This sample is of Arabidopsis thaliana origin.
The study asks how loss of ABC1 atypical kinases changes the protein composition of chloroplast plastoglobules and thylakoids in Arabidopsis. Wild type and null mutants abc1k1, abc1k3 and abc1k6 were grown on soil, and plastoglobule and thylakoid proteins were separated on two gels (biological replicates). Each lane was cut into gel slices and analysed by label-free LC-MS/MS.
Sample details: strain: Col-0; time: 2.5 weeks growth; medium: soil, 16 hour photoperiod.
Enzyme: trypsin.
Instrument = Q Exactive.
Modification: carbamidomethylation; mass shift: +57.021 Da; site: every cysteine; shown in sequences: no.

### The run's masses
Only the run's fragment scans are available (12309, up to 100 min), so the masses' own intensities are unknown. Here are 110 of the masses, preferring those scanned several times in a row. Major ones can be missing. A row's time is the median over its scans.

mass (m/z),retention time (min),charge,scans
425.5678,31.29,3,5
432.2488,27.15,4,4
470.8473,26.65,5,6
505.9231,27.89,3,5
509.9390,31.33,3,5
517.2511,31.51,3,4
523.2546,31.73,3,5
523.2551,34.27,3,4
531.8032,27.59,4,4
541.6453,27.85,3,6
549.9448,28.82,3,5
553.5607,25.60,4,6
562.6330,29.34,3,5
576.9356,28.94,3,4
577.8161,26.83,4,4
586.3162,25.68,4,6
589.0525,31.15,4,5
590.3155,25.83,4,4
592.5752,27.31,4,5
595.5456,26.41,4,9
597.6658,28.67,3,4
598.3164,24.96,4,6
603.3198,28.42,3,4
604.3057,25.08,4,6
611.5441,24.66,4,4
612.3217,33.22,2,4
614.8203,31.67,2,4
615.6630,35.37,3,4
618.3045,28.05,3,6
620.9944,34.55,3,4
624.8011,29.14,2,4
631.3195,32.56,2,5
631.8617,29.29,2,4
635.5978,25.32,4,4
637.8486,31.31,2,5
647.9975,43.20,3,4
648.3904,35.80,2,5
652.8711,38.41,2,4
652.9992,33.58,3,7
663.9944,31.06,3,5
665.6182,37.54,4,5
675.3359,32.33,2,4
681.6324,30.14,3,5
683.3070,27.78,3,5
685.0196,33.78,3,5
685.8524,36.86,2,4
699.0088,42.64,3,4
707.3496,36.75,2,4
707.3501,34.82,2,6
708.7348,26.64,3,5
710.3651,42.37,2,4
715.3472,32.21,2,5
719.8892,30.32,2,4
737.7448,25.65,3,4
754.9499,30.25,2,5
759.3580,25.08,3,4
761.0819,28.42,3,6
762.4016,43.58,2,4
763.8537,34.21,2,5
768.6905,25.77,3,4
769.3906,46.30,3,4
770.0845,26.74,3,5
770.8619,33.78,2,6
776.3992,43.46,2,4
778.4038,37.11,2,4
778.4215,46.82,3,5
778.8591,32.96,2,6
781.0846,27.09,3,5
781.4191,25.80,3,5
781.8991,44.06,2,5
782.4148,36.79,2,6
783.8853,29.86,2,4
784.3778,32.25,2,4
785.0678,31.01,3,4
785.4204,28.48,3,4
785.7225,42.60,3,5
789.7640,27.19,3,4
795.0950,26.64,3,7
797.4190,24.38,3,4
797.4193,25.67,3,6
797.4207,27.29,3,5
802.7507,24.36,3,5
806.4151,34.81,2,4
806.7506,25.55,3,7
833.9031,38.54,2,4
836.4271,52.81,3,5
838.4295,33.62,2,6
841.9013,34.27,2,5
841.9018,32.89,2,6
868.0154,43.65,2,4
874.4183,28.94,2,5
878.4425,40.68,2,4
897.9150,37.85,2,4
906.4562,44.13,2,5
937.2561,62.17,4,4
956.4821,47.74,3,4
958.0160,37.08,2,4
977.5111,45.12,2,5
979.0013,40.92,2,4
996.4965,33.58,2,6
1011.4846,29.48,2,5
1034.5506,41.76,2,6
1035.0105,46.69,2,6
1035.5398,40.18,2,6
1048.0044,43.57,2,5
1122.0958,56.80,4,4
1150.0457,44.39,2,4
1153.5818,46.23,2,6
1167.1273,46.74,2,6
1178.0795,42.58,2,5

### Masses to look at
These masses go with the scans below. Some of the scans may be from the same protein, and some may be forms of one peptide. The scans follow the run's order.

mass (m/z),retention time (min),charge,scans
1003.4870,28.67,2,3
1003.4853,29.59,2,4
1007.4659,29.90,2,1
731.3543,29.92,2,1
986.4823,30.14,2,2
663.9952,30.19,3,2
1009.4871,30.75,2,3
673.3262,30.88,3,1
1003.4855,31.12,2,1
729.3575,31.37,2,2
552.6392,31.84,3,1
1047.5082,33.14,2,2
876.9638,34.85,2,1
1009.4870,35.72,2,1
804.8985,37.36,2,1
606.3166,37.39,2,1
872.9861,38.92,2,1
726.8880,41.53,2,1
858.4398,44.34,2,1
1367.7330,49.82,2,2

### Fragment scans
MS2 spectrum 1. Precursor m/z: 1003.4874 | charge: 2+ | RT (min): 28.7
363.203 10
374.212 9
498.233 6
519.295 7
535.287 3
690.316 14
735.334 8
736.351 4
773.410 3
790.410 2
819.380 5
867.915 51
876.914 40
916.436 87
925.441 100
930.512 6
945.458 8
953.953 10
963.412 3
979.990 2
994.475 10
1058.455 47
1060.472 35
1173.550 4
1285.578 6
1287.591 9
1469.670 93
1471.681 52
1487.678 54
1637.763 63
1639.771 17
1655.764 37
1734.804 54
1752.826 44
Fragment annotation: 374.212 [y3 +QAR] | 690.316 [y6 +NSD] | 963.412 [y9 +GTD] | 1060.472 [y10 +P] | 1173.550 [y11 +L] | 1287.591 [y13 +GG] | 1471.681 [y15 +PS] | 736.351 [y15^2] | 1639.771 [y17 +PA] | 1752.826 [y18 +P[Oxidation]] | 876.914 [y18^2] | 925.441 [y19^2 +P] | 953.953 [y20^2 +G] | 535.287 [b6] | 1734.804 [y18-18] | 867.915 [y18-18^2] | 916.436 [y19-18^2] | 994.475 [prec-18^2]
Top candidate: VGPP[Oxidation]PAPSGGLPGTDNSDQAR [40%]; VGPPP[Oxidation]APSGGLPGTDNSDQAR [20%]; VGPPPAP[Oxidation]SGGLPGTDNSDQAR [10%]; other [30%]
Localization is not certain.
Source protein: 16 kDa subunit of oxygen evolving system of photosystem II (At4g21280, A0A178UY46), if the peptide is right

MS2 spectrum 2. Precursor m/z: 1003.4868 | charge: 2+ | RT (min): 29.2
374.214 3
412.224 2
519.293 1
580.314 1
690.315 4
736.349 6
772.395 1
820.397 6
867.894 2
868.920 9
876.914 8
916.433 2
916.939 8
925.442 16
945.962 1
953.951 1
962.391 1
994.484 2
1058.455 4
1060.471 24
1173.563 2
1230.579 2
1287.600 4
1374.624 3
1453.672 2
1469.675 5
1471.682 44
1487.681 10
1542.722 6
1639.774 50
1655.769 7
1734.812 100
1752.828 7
Fragment annotation: 374.214 [y3 +QAR] | 690.315 [y6 +NSD] | 1060.471 [y10] | 1173.563 [y11 +L] | 1230.579 [y12 +G] | 1287.600 [y13 +G] | 1374.624 [y14 +S] | 1471.682 [y15 +P] | 736.349 [y15^2] | 1542.722 [y16 +A] | 1639.774 [y17 +P] | 820.397 [y17^2] | 1752.828 [y18 +P[Oxidation]] | 876.914 [y18^2] | 925.442 [y19^2 +P] | 953.951 [y20^2 +G] | 1453.672 [y15-18] | 1734.812 [y18-18] | 916.433 [y19-18^2] | 916.939 [y19-17^2] | 994.484 [prec-18^2] | 412.224 [internal-PSGGL]
Top candidate: VGPP[Oxidation]PAPSGGLPGTDNSDQAR [60%]; VGPPP[Oxidation]APSGGLPGTDNSDQAR [10%]; other [30%]
Localization is not certain.
Source protein: 16 kDa subunit of oxygen evolving system of photosystem II (At4g21280, A0A178UY46), if the peptide is right

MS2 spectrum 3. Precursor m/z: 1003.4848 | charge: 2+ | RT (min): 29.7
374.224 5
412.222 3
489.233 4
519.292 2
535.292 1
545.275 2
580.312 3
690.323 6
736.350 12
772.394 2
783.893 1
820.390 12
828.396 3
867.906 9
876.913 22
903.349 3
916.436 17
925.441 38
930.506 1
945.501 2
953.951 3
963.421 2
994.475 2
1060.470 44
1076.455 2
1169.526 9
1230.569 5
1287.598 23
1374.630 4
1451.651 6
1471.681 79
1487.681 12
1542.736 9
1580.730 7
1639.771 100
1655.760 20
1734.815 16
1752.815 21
Fragment annotation: 690.323 [y6] | 963.421 [y9 +GTD] | 1060.470 [y10 +P] | 1230.569 [y12 +GL] | 1287.598 [y13 +G] | 1374.630 [y14 +S] | 1471.681 [y15 +P] | 736.350 [y15^2] | 1639.771 [y17 +PA] | 820.390 [y17^2] | 1752.815 [y18 +P[Oxidation]] | 876.913 [y18^2] | 925.441 [y19^2 +P] | 953.951 [y20^2 +G] | 535.292 [b6] | 1734.815 [y18-18] | 867.906 [y18-18^2] | 916.436 [y19-18^2] | 994.475 [prec-18^2] | 412.222 [internal-PSGGL]
Top candidate: VGPP[Oxidation]PAPSGGLPGTDNSDQAR [60%]; VGPPP[Oxidation]APSGGLPGTDNSDQAR [10%]; other [30%]
Localization is not certain.
Source protein: 16 kDa subunit of oxygen evolving system of photosystem II (At4g21280, A0A178UY46), if the peptide is right

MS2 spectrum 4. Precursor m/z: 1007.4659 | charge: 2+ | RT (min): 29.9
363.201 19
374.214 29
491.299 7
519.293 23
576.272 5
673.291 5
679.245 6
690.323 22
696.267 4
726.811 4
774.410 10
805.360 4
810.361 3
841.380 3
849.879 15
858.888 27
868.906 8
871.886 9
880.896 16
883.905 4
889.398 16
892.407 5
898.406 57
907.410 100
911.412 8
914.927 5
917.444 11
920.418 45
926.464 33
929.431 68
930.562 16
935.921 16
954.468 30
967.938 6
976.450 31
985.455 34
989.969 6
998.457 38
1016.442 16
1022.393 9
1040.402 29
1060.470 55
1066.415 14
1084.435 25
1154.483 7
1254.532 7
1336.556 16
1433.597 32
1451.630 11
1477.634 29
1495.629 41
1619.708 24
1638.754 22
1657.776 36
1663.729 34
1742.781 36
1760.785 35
Fragment annotation: nothing assigned
Top candidate: unassigned

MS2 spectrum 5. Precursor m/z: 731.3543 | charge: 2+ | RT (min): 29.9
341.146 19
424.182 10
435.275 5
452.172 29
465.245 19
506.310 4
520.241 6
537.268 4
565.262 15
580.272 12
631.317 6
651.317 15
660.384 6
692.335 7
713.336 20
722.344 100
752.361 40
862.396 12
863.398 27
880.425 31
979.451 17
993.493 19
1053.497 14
Fragment annotation: 465.245 [y4] | 580.272 [y5 +D] | 651.317 [y6 +A] | 752.361 [y7 +T] | 880.425 [y8 +Q] | 993.493 [y9 +L] | 341.146 [b3 +QPD] | 862.396 [y8-18] | 863.398 [y8-17] | 452.172 [b4-17] | 565.262 [b5-17] | 692.335 [b6-18] | 979.451 [b9-18] | 722.344 [prec-18^2]
Top candidate: QPDQLQTADGW[Trp->Kynurenin]AK [85%]; other [15%]
Source protein: Photosystem I reaction center subunit XI, chloroplastic (PSAL, Q9SUI4)

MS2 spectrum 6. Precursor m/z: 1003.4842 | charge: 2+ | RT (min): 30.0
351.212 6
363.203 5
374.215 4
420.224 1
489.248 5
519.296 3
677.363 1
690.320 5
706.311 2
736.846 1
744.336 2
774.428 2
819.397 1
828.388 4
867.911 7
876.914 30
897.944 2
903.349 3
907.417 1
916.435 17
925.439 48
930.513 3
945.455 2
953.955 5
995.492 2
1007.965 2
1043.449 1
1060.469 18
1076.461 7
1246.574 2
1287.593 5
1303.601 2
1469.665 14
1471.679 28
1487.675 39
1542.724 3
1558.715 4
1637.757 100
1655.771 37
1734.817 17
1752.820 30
Fragment annotation: 374.215 [y3 +QAR] | 489.248 [y4 +D] | 690.320 [y6 +NS] | 1076.461 [y10] | 1246.574 [y12 +GL] | 1303.601 [y13 +G] | 1487.675 [y15 +PS] | 744.336 [y15^2] | 1558.715 [y16 +A] | 1655.771 [y17 +P] | 828.388 [y17^2] | 1752.820 [y18 +P] | 876.914 [y18^2] | 925.439 [y19^2 +P] | 953.955 [y20^2 +G] | 519.296 [b6] | 930.513 [b11] | 1469.665 [y15-18] | 1637.757 [y17-18] | 1734.817 [y18-18] | 867.911 [y18-18^2] | 916.435 [y19-18^2] | 363.203 [internal-PPPA]
Top candidate: VGPPPAPSGGLP[Oxidation]GTDNSDQAR [60%]; other [40%]
Source protein: 16 kDa subunit of oxygen evolving system of photosystem II (At4g21280, A0A178UY46), if the peptide is right

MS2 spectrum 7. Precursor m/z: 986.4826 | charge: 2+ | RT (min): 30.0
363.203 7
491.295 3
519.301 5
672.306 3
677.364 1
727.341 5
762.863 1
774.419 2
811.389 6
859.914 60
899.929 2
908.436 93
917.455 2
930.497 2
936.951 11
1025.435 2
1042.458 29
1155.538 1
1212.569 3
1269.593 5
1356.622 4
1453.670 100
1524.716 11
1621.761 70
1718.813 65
Fragment annotation: 672.306 [y6] | 1042.458 [y10] | 1155.538 [y11 +L] | 1212.569 [y12 +G] | 1269.593 [y13 +G] | 1356.622 [y14 +S] | 1453.670 [y15 +P] | 727.341 [y15^2] | 1524.716 [y16 +A] | 762.863 [y16^2] | 1621.761 [y17 +P] | 811.389 [y17^2] | 1718.813 [y18 +P] | 859.914 [y18^2] | 908.436 [y19^2 +P] | 936.951 [y20^2 +G] | 519.301 [b6] | 930.497 [b11] | 1025.435 [y10-17] | 899.929 [y19-17^2] | 363.203 [internal-PPPA]
Top candidate: VGPPPAPSGGLPGTDNSD[Dehydrated]QAR [55%]; VGPPPAPSGGLPGTDNS[Dehydrated]DQAR [20%]; VGPPPAPSGGLPGTD[Dehydrated]NSDQAR [10%]; other [15%]
Localization is not certain.
Source protein: 16 kDa subunit of oxygen evolving system of photosystem II (At4g21280, A0A178UY46)

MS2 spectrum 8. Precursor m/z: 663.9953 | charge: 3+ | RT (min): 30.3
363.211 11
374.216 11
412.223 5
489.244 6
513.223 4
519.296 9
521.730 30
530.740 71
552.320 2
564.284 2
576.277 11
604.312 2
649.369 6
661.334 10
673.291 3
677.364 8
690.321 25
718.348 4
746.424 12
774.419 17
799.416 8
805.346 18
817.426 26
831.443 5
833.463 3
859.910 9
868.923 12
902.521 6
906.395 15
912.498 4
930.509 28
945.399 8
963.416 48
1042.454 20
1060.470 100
Fragment annotation: 374.216 [y3 +QAR] | 489.244 [y4 +D] | 576.277 [y5 +S] | 690.321 [y6 +N] | 805.346 [y7 +D] | 906.395 [y8 +T] | 963.416 [y9 +G] | 1060.470 [y10 +P] | 530.740 [y10^2] | 868.923 [y18^2] | 519.296 [b6] | 817.426 [b10] | 930.509 [b11 +L] | 673.291 [y6-17] | 945.399 [y9-18] | 1042.454 [y10-18] | 521.730 [y10-18^2] | 859.910 [y18-18^2] | 799.416 [b10-18] | 912.498 [b11-18] | 412.223 [internal-PSGGL]
Top candidate: VGPPPAPSGGLPGTDNSDQAR [99%]
Source protein: 16 kDa subunit of oxygen evolving system of photosystem II (At4g21280, A0A178UY46)

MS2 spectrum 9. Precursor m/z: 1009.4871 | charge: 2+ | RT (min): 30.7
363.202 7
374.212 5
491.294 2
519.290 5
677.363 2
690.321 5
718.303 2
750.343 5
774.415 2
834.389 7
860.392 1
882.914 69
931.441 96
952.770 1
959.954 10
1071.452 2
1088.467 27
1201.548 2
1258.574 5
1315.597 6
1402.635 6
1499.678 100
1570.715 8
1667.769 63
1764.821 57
Compared with scan 8, this peptide measures about 28.00 Da heavier. Recurring here: that scan's b6, y3 and y6. Shifted by that mass, divided by the ion's charge: scan 8's y10 to 1088.467, y18^2 to 882.914.
Fragment annotation: 374.212 [y3 +QAR] | 690.321 [y6 +NSD] | 1088.467 [y10] | 1201.548 [y11 +L] | 1258.574 [y12 +G] | 1315.597 [y13 +G] | 1402.635 [y14 +S] | 1499.678 [y15 +P] | 750.343 [y15^2] | 1570.715 [y16 +A] | 1667.769 [y17 +P] | 834.389 [y17^2] | 1764.821 [y18 +P] | 882.914 [y18^2] | 931.441 [y19^2 +P] | 959.954 [y20^2 +G] | 519.290 [b6] | 363.202 [internal-PPPA]
Top candidate: VGPPPAPSGGLPGT[Formyl]DNSDQAR [65%]; VGPPPAPSGGLPGTDNS[Formyl]DQAR [20%]; other [15%]
Localization is not certain.
Source protein: 16 kDa subunit of oxygen evolving system of photosystem II (At4g21280, A0A178UY46)

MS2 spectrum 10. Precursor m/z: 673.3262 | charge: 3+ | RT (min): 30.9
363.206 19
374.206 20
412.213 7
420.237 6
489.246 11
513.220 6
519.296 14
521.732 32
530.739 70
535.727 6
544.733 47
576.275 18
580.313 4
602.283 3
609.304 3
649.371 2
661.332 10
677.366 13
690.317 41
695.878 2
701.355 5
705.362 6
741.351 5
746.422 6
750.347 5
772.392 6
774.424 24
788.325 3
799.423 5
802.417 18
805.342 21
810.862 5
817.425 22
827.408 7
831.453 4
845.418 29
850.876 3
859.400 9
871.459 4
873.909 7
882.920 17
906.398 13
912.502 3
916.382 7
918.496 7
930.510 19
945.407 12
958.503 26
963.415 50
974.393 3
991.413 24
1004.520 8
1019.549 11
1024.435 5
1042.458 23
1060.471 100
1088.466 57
Relative to scan 8, the neutral mass is about 27.99 Da heavier. The peaks in common include that scan's y4, y5, y6, y7, y8, y9, y10 and y10^2. Shifted by that mass, divided by the ion's charge: that scan's b10 to 845.418, b11 to 958.503, y18^2 to 882.920.
Fragment annotation: 489.246 [y4] | 576.275 [y5 +S] | 690.317 [y6 +N] | 805.342 [y7 +D] | 906.398 [y8 +T] | 963.415 [y9 +G] | 1060.471 [y10 +P] | 530.739 [y10^2] | 750.347 [y15^2] | 882.920 [y18^2 +PPA] | 519.296 [b6] | 845.418 [b10] | 958.503 [b11 +L] | 788.325 [y7-17] | 945.407 [y9-18] | 1042.458 [y10-18] | 521.732 [y10-18^2] | 741.351 [y15-18^2] | 873.909 [y18-18^2] | 827.408 [b10-18] | 817.425 [a10] | 930.510 [a11] | 363.206 [internal-PPPA]
Top candidate: VGPPPAPS[Formyl]GGLPGTDNSDQAR [80%]; other [20%]
Source protein: 16 kDa subunit of oxygen evolving system of photosystem II (At4g21280, A0A178UY46), if the peptide is right

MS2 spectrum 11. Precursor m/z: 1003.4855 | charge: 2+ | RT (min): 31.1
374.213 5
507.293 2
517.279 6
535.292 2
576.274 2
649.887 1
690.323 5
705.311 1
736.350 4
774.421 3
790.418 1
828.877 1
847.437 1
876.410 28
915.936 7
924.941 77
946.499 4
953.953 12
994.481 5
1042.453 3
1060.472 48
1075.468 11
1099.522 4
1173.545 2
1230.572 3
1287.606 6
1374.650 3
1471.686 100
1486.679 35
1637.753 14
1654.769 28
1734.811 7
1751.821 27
Fragment annotation: 374.213 [y3 +QAR] | 576.274 [y5 +SD] | 690.323 [y6 +N] | 1060.472 [y10] | 1173.545 [y11 +L] | 1230.572 [y12 +G] | 1287.606 [y13 +G] | 1374.650 [y14 +S] | 1471.686 [y15 +P] | 736.350 [y15^2] | 953.953 [y20^2] | 535.292 [b6] | 946.499 [b11] | 1042.453 [y10-18] | 1637.753 [y17-18] | 1734.811 [y18-18] | 517.279 [b6-18] | 507.293 [a6] | 994.481 [prec-18^2]
Top candidate: VGPPP[Oxidation]APSGGLPGTDNSDQAR [30%]; VGPP[Oxidation]PAPSGGLPGTDNSDQAR [30%]; VGP[Oxidation]PPAPSGGLPGTDNSDQAR [15%]; other [25%]
Localization is not certain.
Source protein: 16 kDa subunit of oxygen evolving system of photosystem II (At4g21280, A0A178UY46), if the peptide is right

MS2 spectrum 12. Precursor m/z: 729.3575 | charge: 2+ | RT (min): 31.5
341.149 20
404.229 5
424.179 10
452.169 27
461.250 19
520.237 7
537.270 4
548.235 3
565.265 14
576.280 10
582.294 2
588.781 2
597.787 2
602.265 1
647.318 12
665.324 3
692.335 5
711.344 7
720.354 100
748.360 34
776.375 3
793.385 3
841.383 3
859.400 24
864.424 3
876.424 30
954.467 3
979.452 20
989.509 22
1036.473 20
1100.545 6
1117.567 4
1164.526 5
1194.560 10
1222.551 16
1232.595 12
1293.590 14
Relative to scan 5, this peptide measures about 3.99 Da lighter. Shared peaks include scan 5's b3. Shifted by that mass: that scan's y4 to 461.250, y5 to 576.280, y6 to 647.318, y7 to 748.360, y8 to 876.424.
Fragment annotation: 404.229 [y3 +WAK] | 461.250 [y4 +G] | 576.280 [y5 +D] | 647.318 [y6 +A] | 748.360 [y7 +T] | 876.424 [y8 +Q] | 989.509 [y9 +L] | 1117.567 [y10 +Q] | 1232.595 [y11 +D] | 665.324 [y12^2 +P] | 341.149 [b3 +QPD] | 582.294 [b5 +QL] | 859.400 [y8-17] | 1100.545 [y10-17] | 452.169 [b4-17] | 565.265 [b5-17] | 692.335 [b6-18] | 793.385 [b7-18] | 864.424 [b8-18] | 979.452 [b9-18] | 1036.473 [b10-18] | 1222.551 [b11-18] | 1293.590 [b12-18] | 720.354 [prec-18^2]
Top candidate: QPDQLQTADGWAK [99%]
Source protein: Photosystem I reaction center subunit XI, chloroplastic (PSAL, Q9SUI4)

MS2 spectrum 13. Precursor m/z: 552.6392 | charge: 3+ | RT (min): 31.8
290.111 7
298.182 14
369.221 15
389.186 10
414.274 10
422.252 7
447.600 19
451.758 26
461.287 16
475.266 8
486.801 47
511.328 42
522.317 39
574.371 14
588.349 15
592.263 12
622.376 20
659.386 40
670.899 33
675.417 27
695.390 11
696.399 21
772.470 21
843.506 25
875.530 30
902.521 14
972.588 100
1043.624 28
Fragment annotation: 461.287 [y4] | 574.371 [y5 +L] | 675.417 [y6 +T] | 875.530 [y8 +SL] | 972.588 [y9 +P] | 486.801 [y9^2] | 1043.624 [y10 +A] | 522.317 [y10^2] | 622.376 [y12^2 +SI] | 670.899 [y13^2 +P]
Top candidate: EGEPSIAPSLTLTGRK [99%]
Source protein: Photosystem I reaction center subunit XI, chloroplastic (PSAL, Q9SUI4)

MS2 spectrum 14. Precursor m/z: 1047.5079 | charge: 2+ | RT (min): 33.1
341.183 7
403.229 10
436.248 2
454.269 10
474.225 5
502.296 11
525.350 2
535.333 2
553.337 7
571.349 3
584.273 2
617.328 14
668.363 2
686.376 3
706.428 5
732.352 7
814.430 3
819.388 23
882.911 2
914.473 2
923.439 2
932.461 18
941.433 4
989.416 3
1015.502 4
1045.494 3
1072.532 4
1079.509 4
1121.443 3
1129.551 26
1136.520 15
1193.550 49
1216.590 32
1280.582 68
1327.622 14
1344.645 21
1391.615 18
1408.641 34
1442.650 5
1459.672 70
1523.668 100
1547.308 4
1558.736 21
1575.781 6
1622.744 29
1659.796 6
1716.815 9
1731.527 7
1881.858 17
Fragment annotation: 403.229 [y3 +VER] | 502.296 [y4 +V] | 617.328 [y5 +D] | 732.352 [y6 +D] | 819.388 [y7 +S] | 932.461 [y8 +L] | 1079.509 [y9 +M[Oxidation]] | 1136.520 [y10 +G] | 1193.550 [y11 +G] | 1280.582 [y12 +S] | 1408.641 [y13 +Q] | 1523.668 [y14 +D] | 1622.744 [y15 +V] | 1881.858 [y18 +TGT] | 941.433 [y18^2] | 571.349 [b6] | 686.376 [b7 +D] | 814.430 [b8 +Q] | 1015.502 [b11 +SGG] | 914.473 [y8-18] | 1072.532 [y10-64] | 1129.551 [y11-64] | 1216.590 [y12-64] | 1391.615 [y13-17] | 1558.736 [y15-64] | 1659.796 [y16-64] | 1716.815 [y17-64] | 454.269 [b5-18] | 553.337 [b6-18] | 668.363 [b7-18] | 1344.645 [b14-18] | 1459.672 [b15-18]
Top candidate: LVTGTVDQSGGM[Oxidation]LSDDVVER [99%]
Source protein: Ferredoxin C 1, chloroplastic (FDC1, O23344)

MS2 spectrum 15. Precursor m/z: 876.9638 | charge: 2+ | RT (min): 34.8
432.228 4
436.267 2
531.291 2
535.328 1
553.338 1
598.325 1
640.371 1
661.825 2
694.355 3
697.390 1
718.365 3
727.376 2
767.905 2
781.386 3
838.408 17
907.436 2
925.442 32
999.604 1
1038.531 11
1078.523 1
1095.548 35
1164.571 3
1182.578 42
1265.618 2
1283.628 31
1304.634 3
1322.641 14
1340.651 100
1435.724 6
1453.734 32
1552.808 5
Fragment annotation: 531.291 [y4] | 694.355 [y5 +Y] | 781.386 [y6 +S] | 838.408 [y7 +G] | 925.442 [y8 +S] | 1038.531 [y9 +L] | 1095.548 [y10 +G] | 1182.578 [y11 +S] | 1283.628 [y12 +T] | 1340.651 [y13 +G] | 1453.734 [y14 +L] | 727.376 [y14^2] | 1552.808 [y15 +V] | 907.436 [y8-18] | 1078.523 [y10-17] | 1164.571 [y11-18] | 1265.618 [y12-18] | 1322.641 [y13-18] | 661.825 [y13-18^2] | 1435.724 [y14-18] | 718.365 [y14-18^2] | 767.905 [y15-18^2] | 553.338 [b6-18] | 640.371 [b7-18] | 697.390 [b8-18]
Top candidate: VTVLGTSGLSGSYVEQR [99%]
Source protein: Succinate dehydrogenase subunit 5, mitochondrial (SDH5, Q9SX77)

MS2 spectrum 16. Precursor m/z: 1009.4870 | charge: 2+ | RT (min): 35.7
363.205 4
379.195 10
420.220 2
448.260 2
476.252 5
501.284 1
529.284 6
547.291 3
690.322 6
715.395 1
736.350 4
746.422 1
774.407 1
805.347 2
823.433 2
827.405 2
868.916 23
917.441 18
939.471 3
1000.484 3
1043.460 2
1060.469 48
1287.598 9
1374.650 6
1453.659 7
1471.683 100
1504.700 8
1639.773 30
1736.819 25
Compared with scan 8, this peptide measures about 28.00 Da heavier. Recurring here: that scan's y6, y7, y10 and y18^2. Moved by the same mass: that scan's b6 to 547.291.
Fragment annotation: 690.322 [y6] | 805.347 [y7 +D] | 1060.469 [y10 +PGT] | 1287.598 [y13 +GGL] | 1471.683 [y15 +PS] | 736.350 [y15^2] | 1639.773 [y17 +PA] | 1736.819 [y18 +P] | 868.916 [y18^2] | 917.441 [y19^2 +P] | 379.195 [b4] | 476.252 [b5 +P] | 547.291 [b6 +A] | 1453.659 [y15-18] | 529.284 [b6-18] | 827.405 [b10-18] | 448.260 [a5] | 1000.484 [prec-18^2] | 363.205 [internal-PPPA]
Top candidate: [Formyl]-VGPPPAPSGGLPGTDNSDQAR [90%]
Source protein: 16 kDa subunit of oxygen evolving system of photosystem II (At4g21280, A0A178UY46)

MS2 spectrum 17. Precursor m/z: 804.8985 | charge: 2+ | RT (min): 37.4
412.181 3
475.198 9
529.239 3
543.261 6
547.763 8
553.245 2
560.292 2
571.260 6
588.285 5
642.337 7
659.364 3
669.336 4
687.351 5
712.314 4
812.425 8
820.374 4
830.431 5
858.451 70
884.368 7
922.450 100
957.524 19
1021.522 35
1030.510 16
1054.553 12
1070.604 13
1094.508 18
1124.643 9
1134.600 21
Fragment annotation: 922.450 [y8] | 1021.522 [y9 +V] | 1134.600 [y10 +L] | 475.198 [b5] | 588.285 [b6 +L] | 687.351 [b7 +V] | 858.451 [y8-64] | 957.524 [y9-64] | 1070.604 [y10-64] | 571.260 [b6-17] | 669.336 [b7-18] | 560.292 [a6]
Top candidate: MGTNALVPGFEM[Oxidation]GIR [60%]; other [40%]
Source protein: Peptidyl-prolyl cis-trans isomerase FKBP20-2, chloroplastic (FKBP20-2, Q0WRJ7), if the peptide is right

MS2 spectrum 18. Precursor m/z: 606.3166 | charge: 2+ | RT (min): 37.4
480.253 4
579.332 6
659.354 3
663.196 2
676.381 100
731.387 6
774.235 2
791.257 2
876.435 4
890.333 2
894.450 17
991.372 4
Fragment annotation: nothing assigned
Top candidate: no peptide assigned

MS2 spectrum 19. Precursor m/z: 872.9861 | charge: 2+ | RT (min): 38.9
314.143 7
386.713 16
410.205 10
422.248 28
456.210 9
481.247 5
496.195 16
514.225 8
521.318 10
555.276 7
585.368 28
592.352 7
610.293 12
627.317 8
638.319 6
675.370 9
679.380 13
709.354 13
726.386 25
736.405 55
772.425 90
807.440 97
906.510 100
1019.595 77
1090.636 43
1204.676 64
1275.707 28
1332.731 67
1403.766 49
Fragment annotation: 422.248 [y4] | 521.318 [y5 +V] | 592.352 [y6 +A] | 679.380 [y7 +S] | 736.405 [y8 +G] | 807.440 [y9 +A] | 906.510 [y10 +V] | 1019.595 [y11 +L] | 1090.636 [y12 +A] | 1204.676 [y13 +N] | 1275.707 [y14 +A] | 1332.731 [y15 +G] | 1403.766 [y16 +A] | 726.386 [b8] | 638.319 [b7-17] | 709.354 [b8-17]
Top candidate: VIEAGANALVAGSAVFGAK [99%]
Source protein: Ribulose-5-phosphate-3-epimerase, chloroplastic (RPE, Q9SAU2)

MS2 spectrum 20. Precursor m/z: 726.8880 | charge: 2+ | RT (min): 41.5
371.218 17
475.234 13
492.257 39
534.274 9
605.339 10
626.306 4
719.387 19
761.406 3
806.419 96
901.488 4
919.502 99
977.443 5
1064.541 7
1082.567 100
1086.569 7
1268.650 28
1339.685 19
Fragment annotation: 492.257 [y4] | 605.339 [y5 +L] | 719.387 [y6 +N] | 806.419 [y7 +S] | 919.502 [y8 +L] | 1082.567 [y9 +Y] | 1268.650 [y10 +W] | 1339.685 [y11 +A] | 534.274 [b4] | 475.234 [y4-17] | 901.488 [y8-18]
Top candidate: IAWYLSNLPGYR [99%]
Source protein: Photosystem I reaction center subunit XI, chloroplastic (PSAL, Q9SUI4)

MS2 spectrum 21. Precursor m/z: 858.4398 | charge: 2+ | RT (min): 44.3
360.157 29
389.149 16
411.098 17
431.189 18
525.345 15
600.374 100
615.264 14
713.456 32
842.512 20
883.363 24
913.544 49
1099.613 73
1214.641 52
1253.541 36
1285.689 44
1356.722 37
Fragment annotation: 600.374 [y6] | 713.456 [y7 +L] | 842.512 [y8 +E] | 913.544 [y9 +A] | 1099.613 [y10 +W] | 1214.641 [y11 +D] | 1285.689 [y12 +A] | 1356.722 [y13 +A] | 360.157 [b3 +DLM] | 431.189 [b4 +A] | 389.149 [internal-MAAD]
Top candidate: DLMAADWAELPSAVVK [99%]
Source protein: Succinate dehydrogenase subunit 5, mitochondrial (SDH5, Q9SX77)

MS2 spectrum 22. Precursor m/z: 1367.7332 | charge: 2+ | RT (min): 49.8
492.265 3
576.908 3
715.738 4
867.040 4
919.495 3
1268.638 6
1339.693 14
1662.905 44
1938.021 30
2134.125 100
Compared with scan 20, this peptide measures about 1281.69 Da heavier. Shared peaks include that scan's y4, y8, y10 and y11.
Fragment annotation: 492.265 [y4] | 919.495 [y8] | 1268.638 [y10 +WY] | 1339.693 [y11 +A] | 1662.905 [y14 +PLI] | 1938.021 [y17 +TSS] | 2134.125 [y19 +PV]
Top candidate: IGSLETPVTSSPLIAWYLSNLPGYR [90%]
Source protein: Photosystem I reaction center subunit XI, chloroplastic (PSAL, Q9SUI4)

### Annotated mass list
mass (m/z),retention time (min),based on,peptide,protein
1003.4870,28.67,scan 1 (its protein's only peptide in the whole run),VGPP[Oxidation]PAPSGGLPGTDNSDQAR (only a guess),"16 kDa subunit of oxygen evolving system of photosystem II (A0A178UY46), if the peptide is right (rests on one peptide)"
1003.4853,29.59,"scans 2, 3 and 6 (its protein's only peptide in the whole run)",VGPP[Oxidation]PAPSGGLPGTDNSDQAR (uncertain),"16 kDa subunit of oxygen evolving system of photosystem II (A0A178UY46), if the peptide is right (rests on one peptide)"
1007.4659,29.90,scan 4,unknown,-
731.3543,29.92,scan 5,QPDQLQTADGW[Trp->Kynurenin]AK,PSAL
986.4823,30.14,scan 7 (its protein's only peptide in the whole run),VGPPPAPSGGLPGTDNSD[Dehydrated]QAR (site uncertain),16 kDa subunit of oxygen evolving system of photosystem II (A0A178UY46) (rests on one peptide)
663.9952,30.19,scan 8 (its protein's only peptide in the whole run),VGPPPAPSGGLPGTDNSDQAR,16 kDa subunit of oxygen evolving system of photosystem II (A0A178UY46) (rests on one peptide)
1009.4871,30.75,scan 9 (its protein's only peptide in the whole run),VGPPPAPSGGLPGT[Formyl]DNSDQAR (site uncertain),16 kDa subunit of oxygen evolving system of photosystem II (A0A178UY46) (rests on one peptide)
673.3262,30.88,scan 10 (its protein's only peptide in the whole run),VGPPPAPS[Formyl]GGLPGTDNSDQAR (uncertain),"16 kDa subunit of oxygen evolving system of photosystem II (A0A178UY46), if the peptide is right (rests on one peptide)"
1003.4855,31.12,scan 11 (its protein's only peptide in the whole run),VGPPP[Oxidation]APSGGLPGTDNSDQAR (only a guess),"16 kDa subunit of oxygen evolving system of photosystem II (A0A178UY46), if the peptide is right (rests on one peptide)"
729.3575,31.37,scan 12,QPDQLQTADGWAK,PSAL
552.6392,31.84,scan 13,EGEPSIAPSLTLTGRK,PSAL
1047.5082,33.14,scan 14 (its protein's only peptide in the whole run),LVTGTVDQSGGM[Oxidation]LSDDVVER,FDC1 (rests on one peptide)
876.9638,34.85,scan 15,VTVLGTSGLSGSYVEQR,SDH5
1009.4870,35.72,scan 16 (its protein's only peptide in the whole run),[Formyl]-VGPPPAPSGGLPGTDNSDQAR,16 kDa subunit of oxygen evolving system of photosystem II (A0A178UY46) (rests on one peptide)
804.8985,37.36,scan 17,MGTNALVPGFEM[Oxidation]GIR (uncertain),"FKBP20-2, if the peptide is right"
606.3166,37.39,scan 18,unknown,-
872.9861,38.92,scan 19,VIEAGANALVAGSAVFGAK,RPE
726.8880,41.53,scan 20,IAWYLSNLPGYR,PSAL
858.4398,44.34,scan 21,DLMAADWAELPSAVVK,SDH5
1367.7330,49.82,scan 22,IGSLETPVTSSPLIAWYLSNLPGYR,PSAL

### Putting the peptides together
- Scans 5, 12, 13, 20 and 22: 4 peptides of Photosystem I reaction center subunit XI, chloroplastic (PSAL, Q9SUI4). These scans cover residues 71-95, 160-175 and 177-189 of its 219 residues.
- Scans 15 and 21: 2 peptides of Succinate dehydrogenase subunit 5, mitochondrial (SDH5, Q9SX77). These scans cover residues 110-125 and 240-256 of its 257 residues.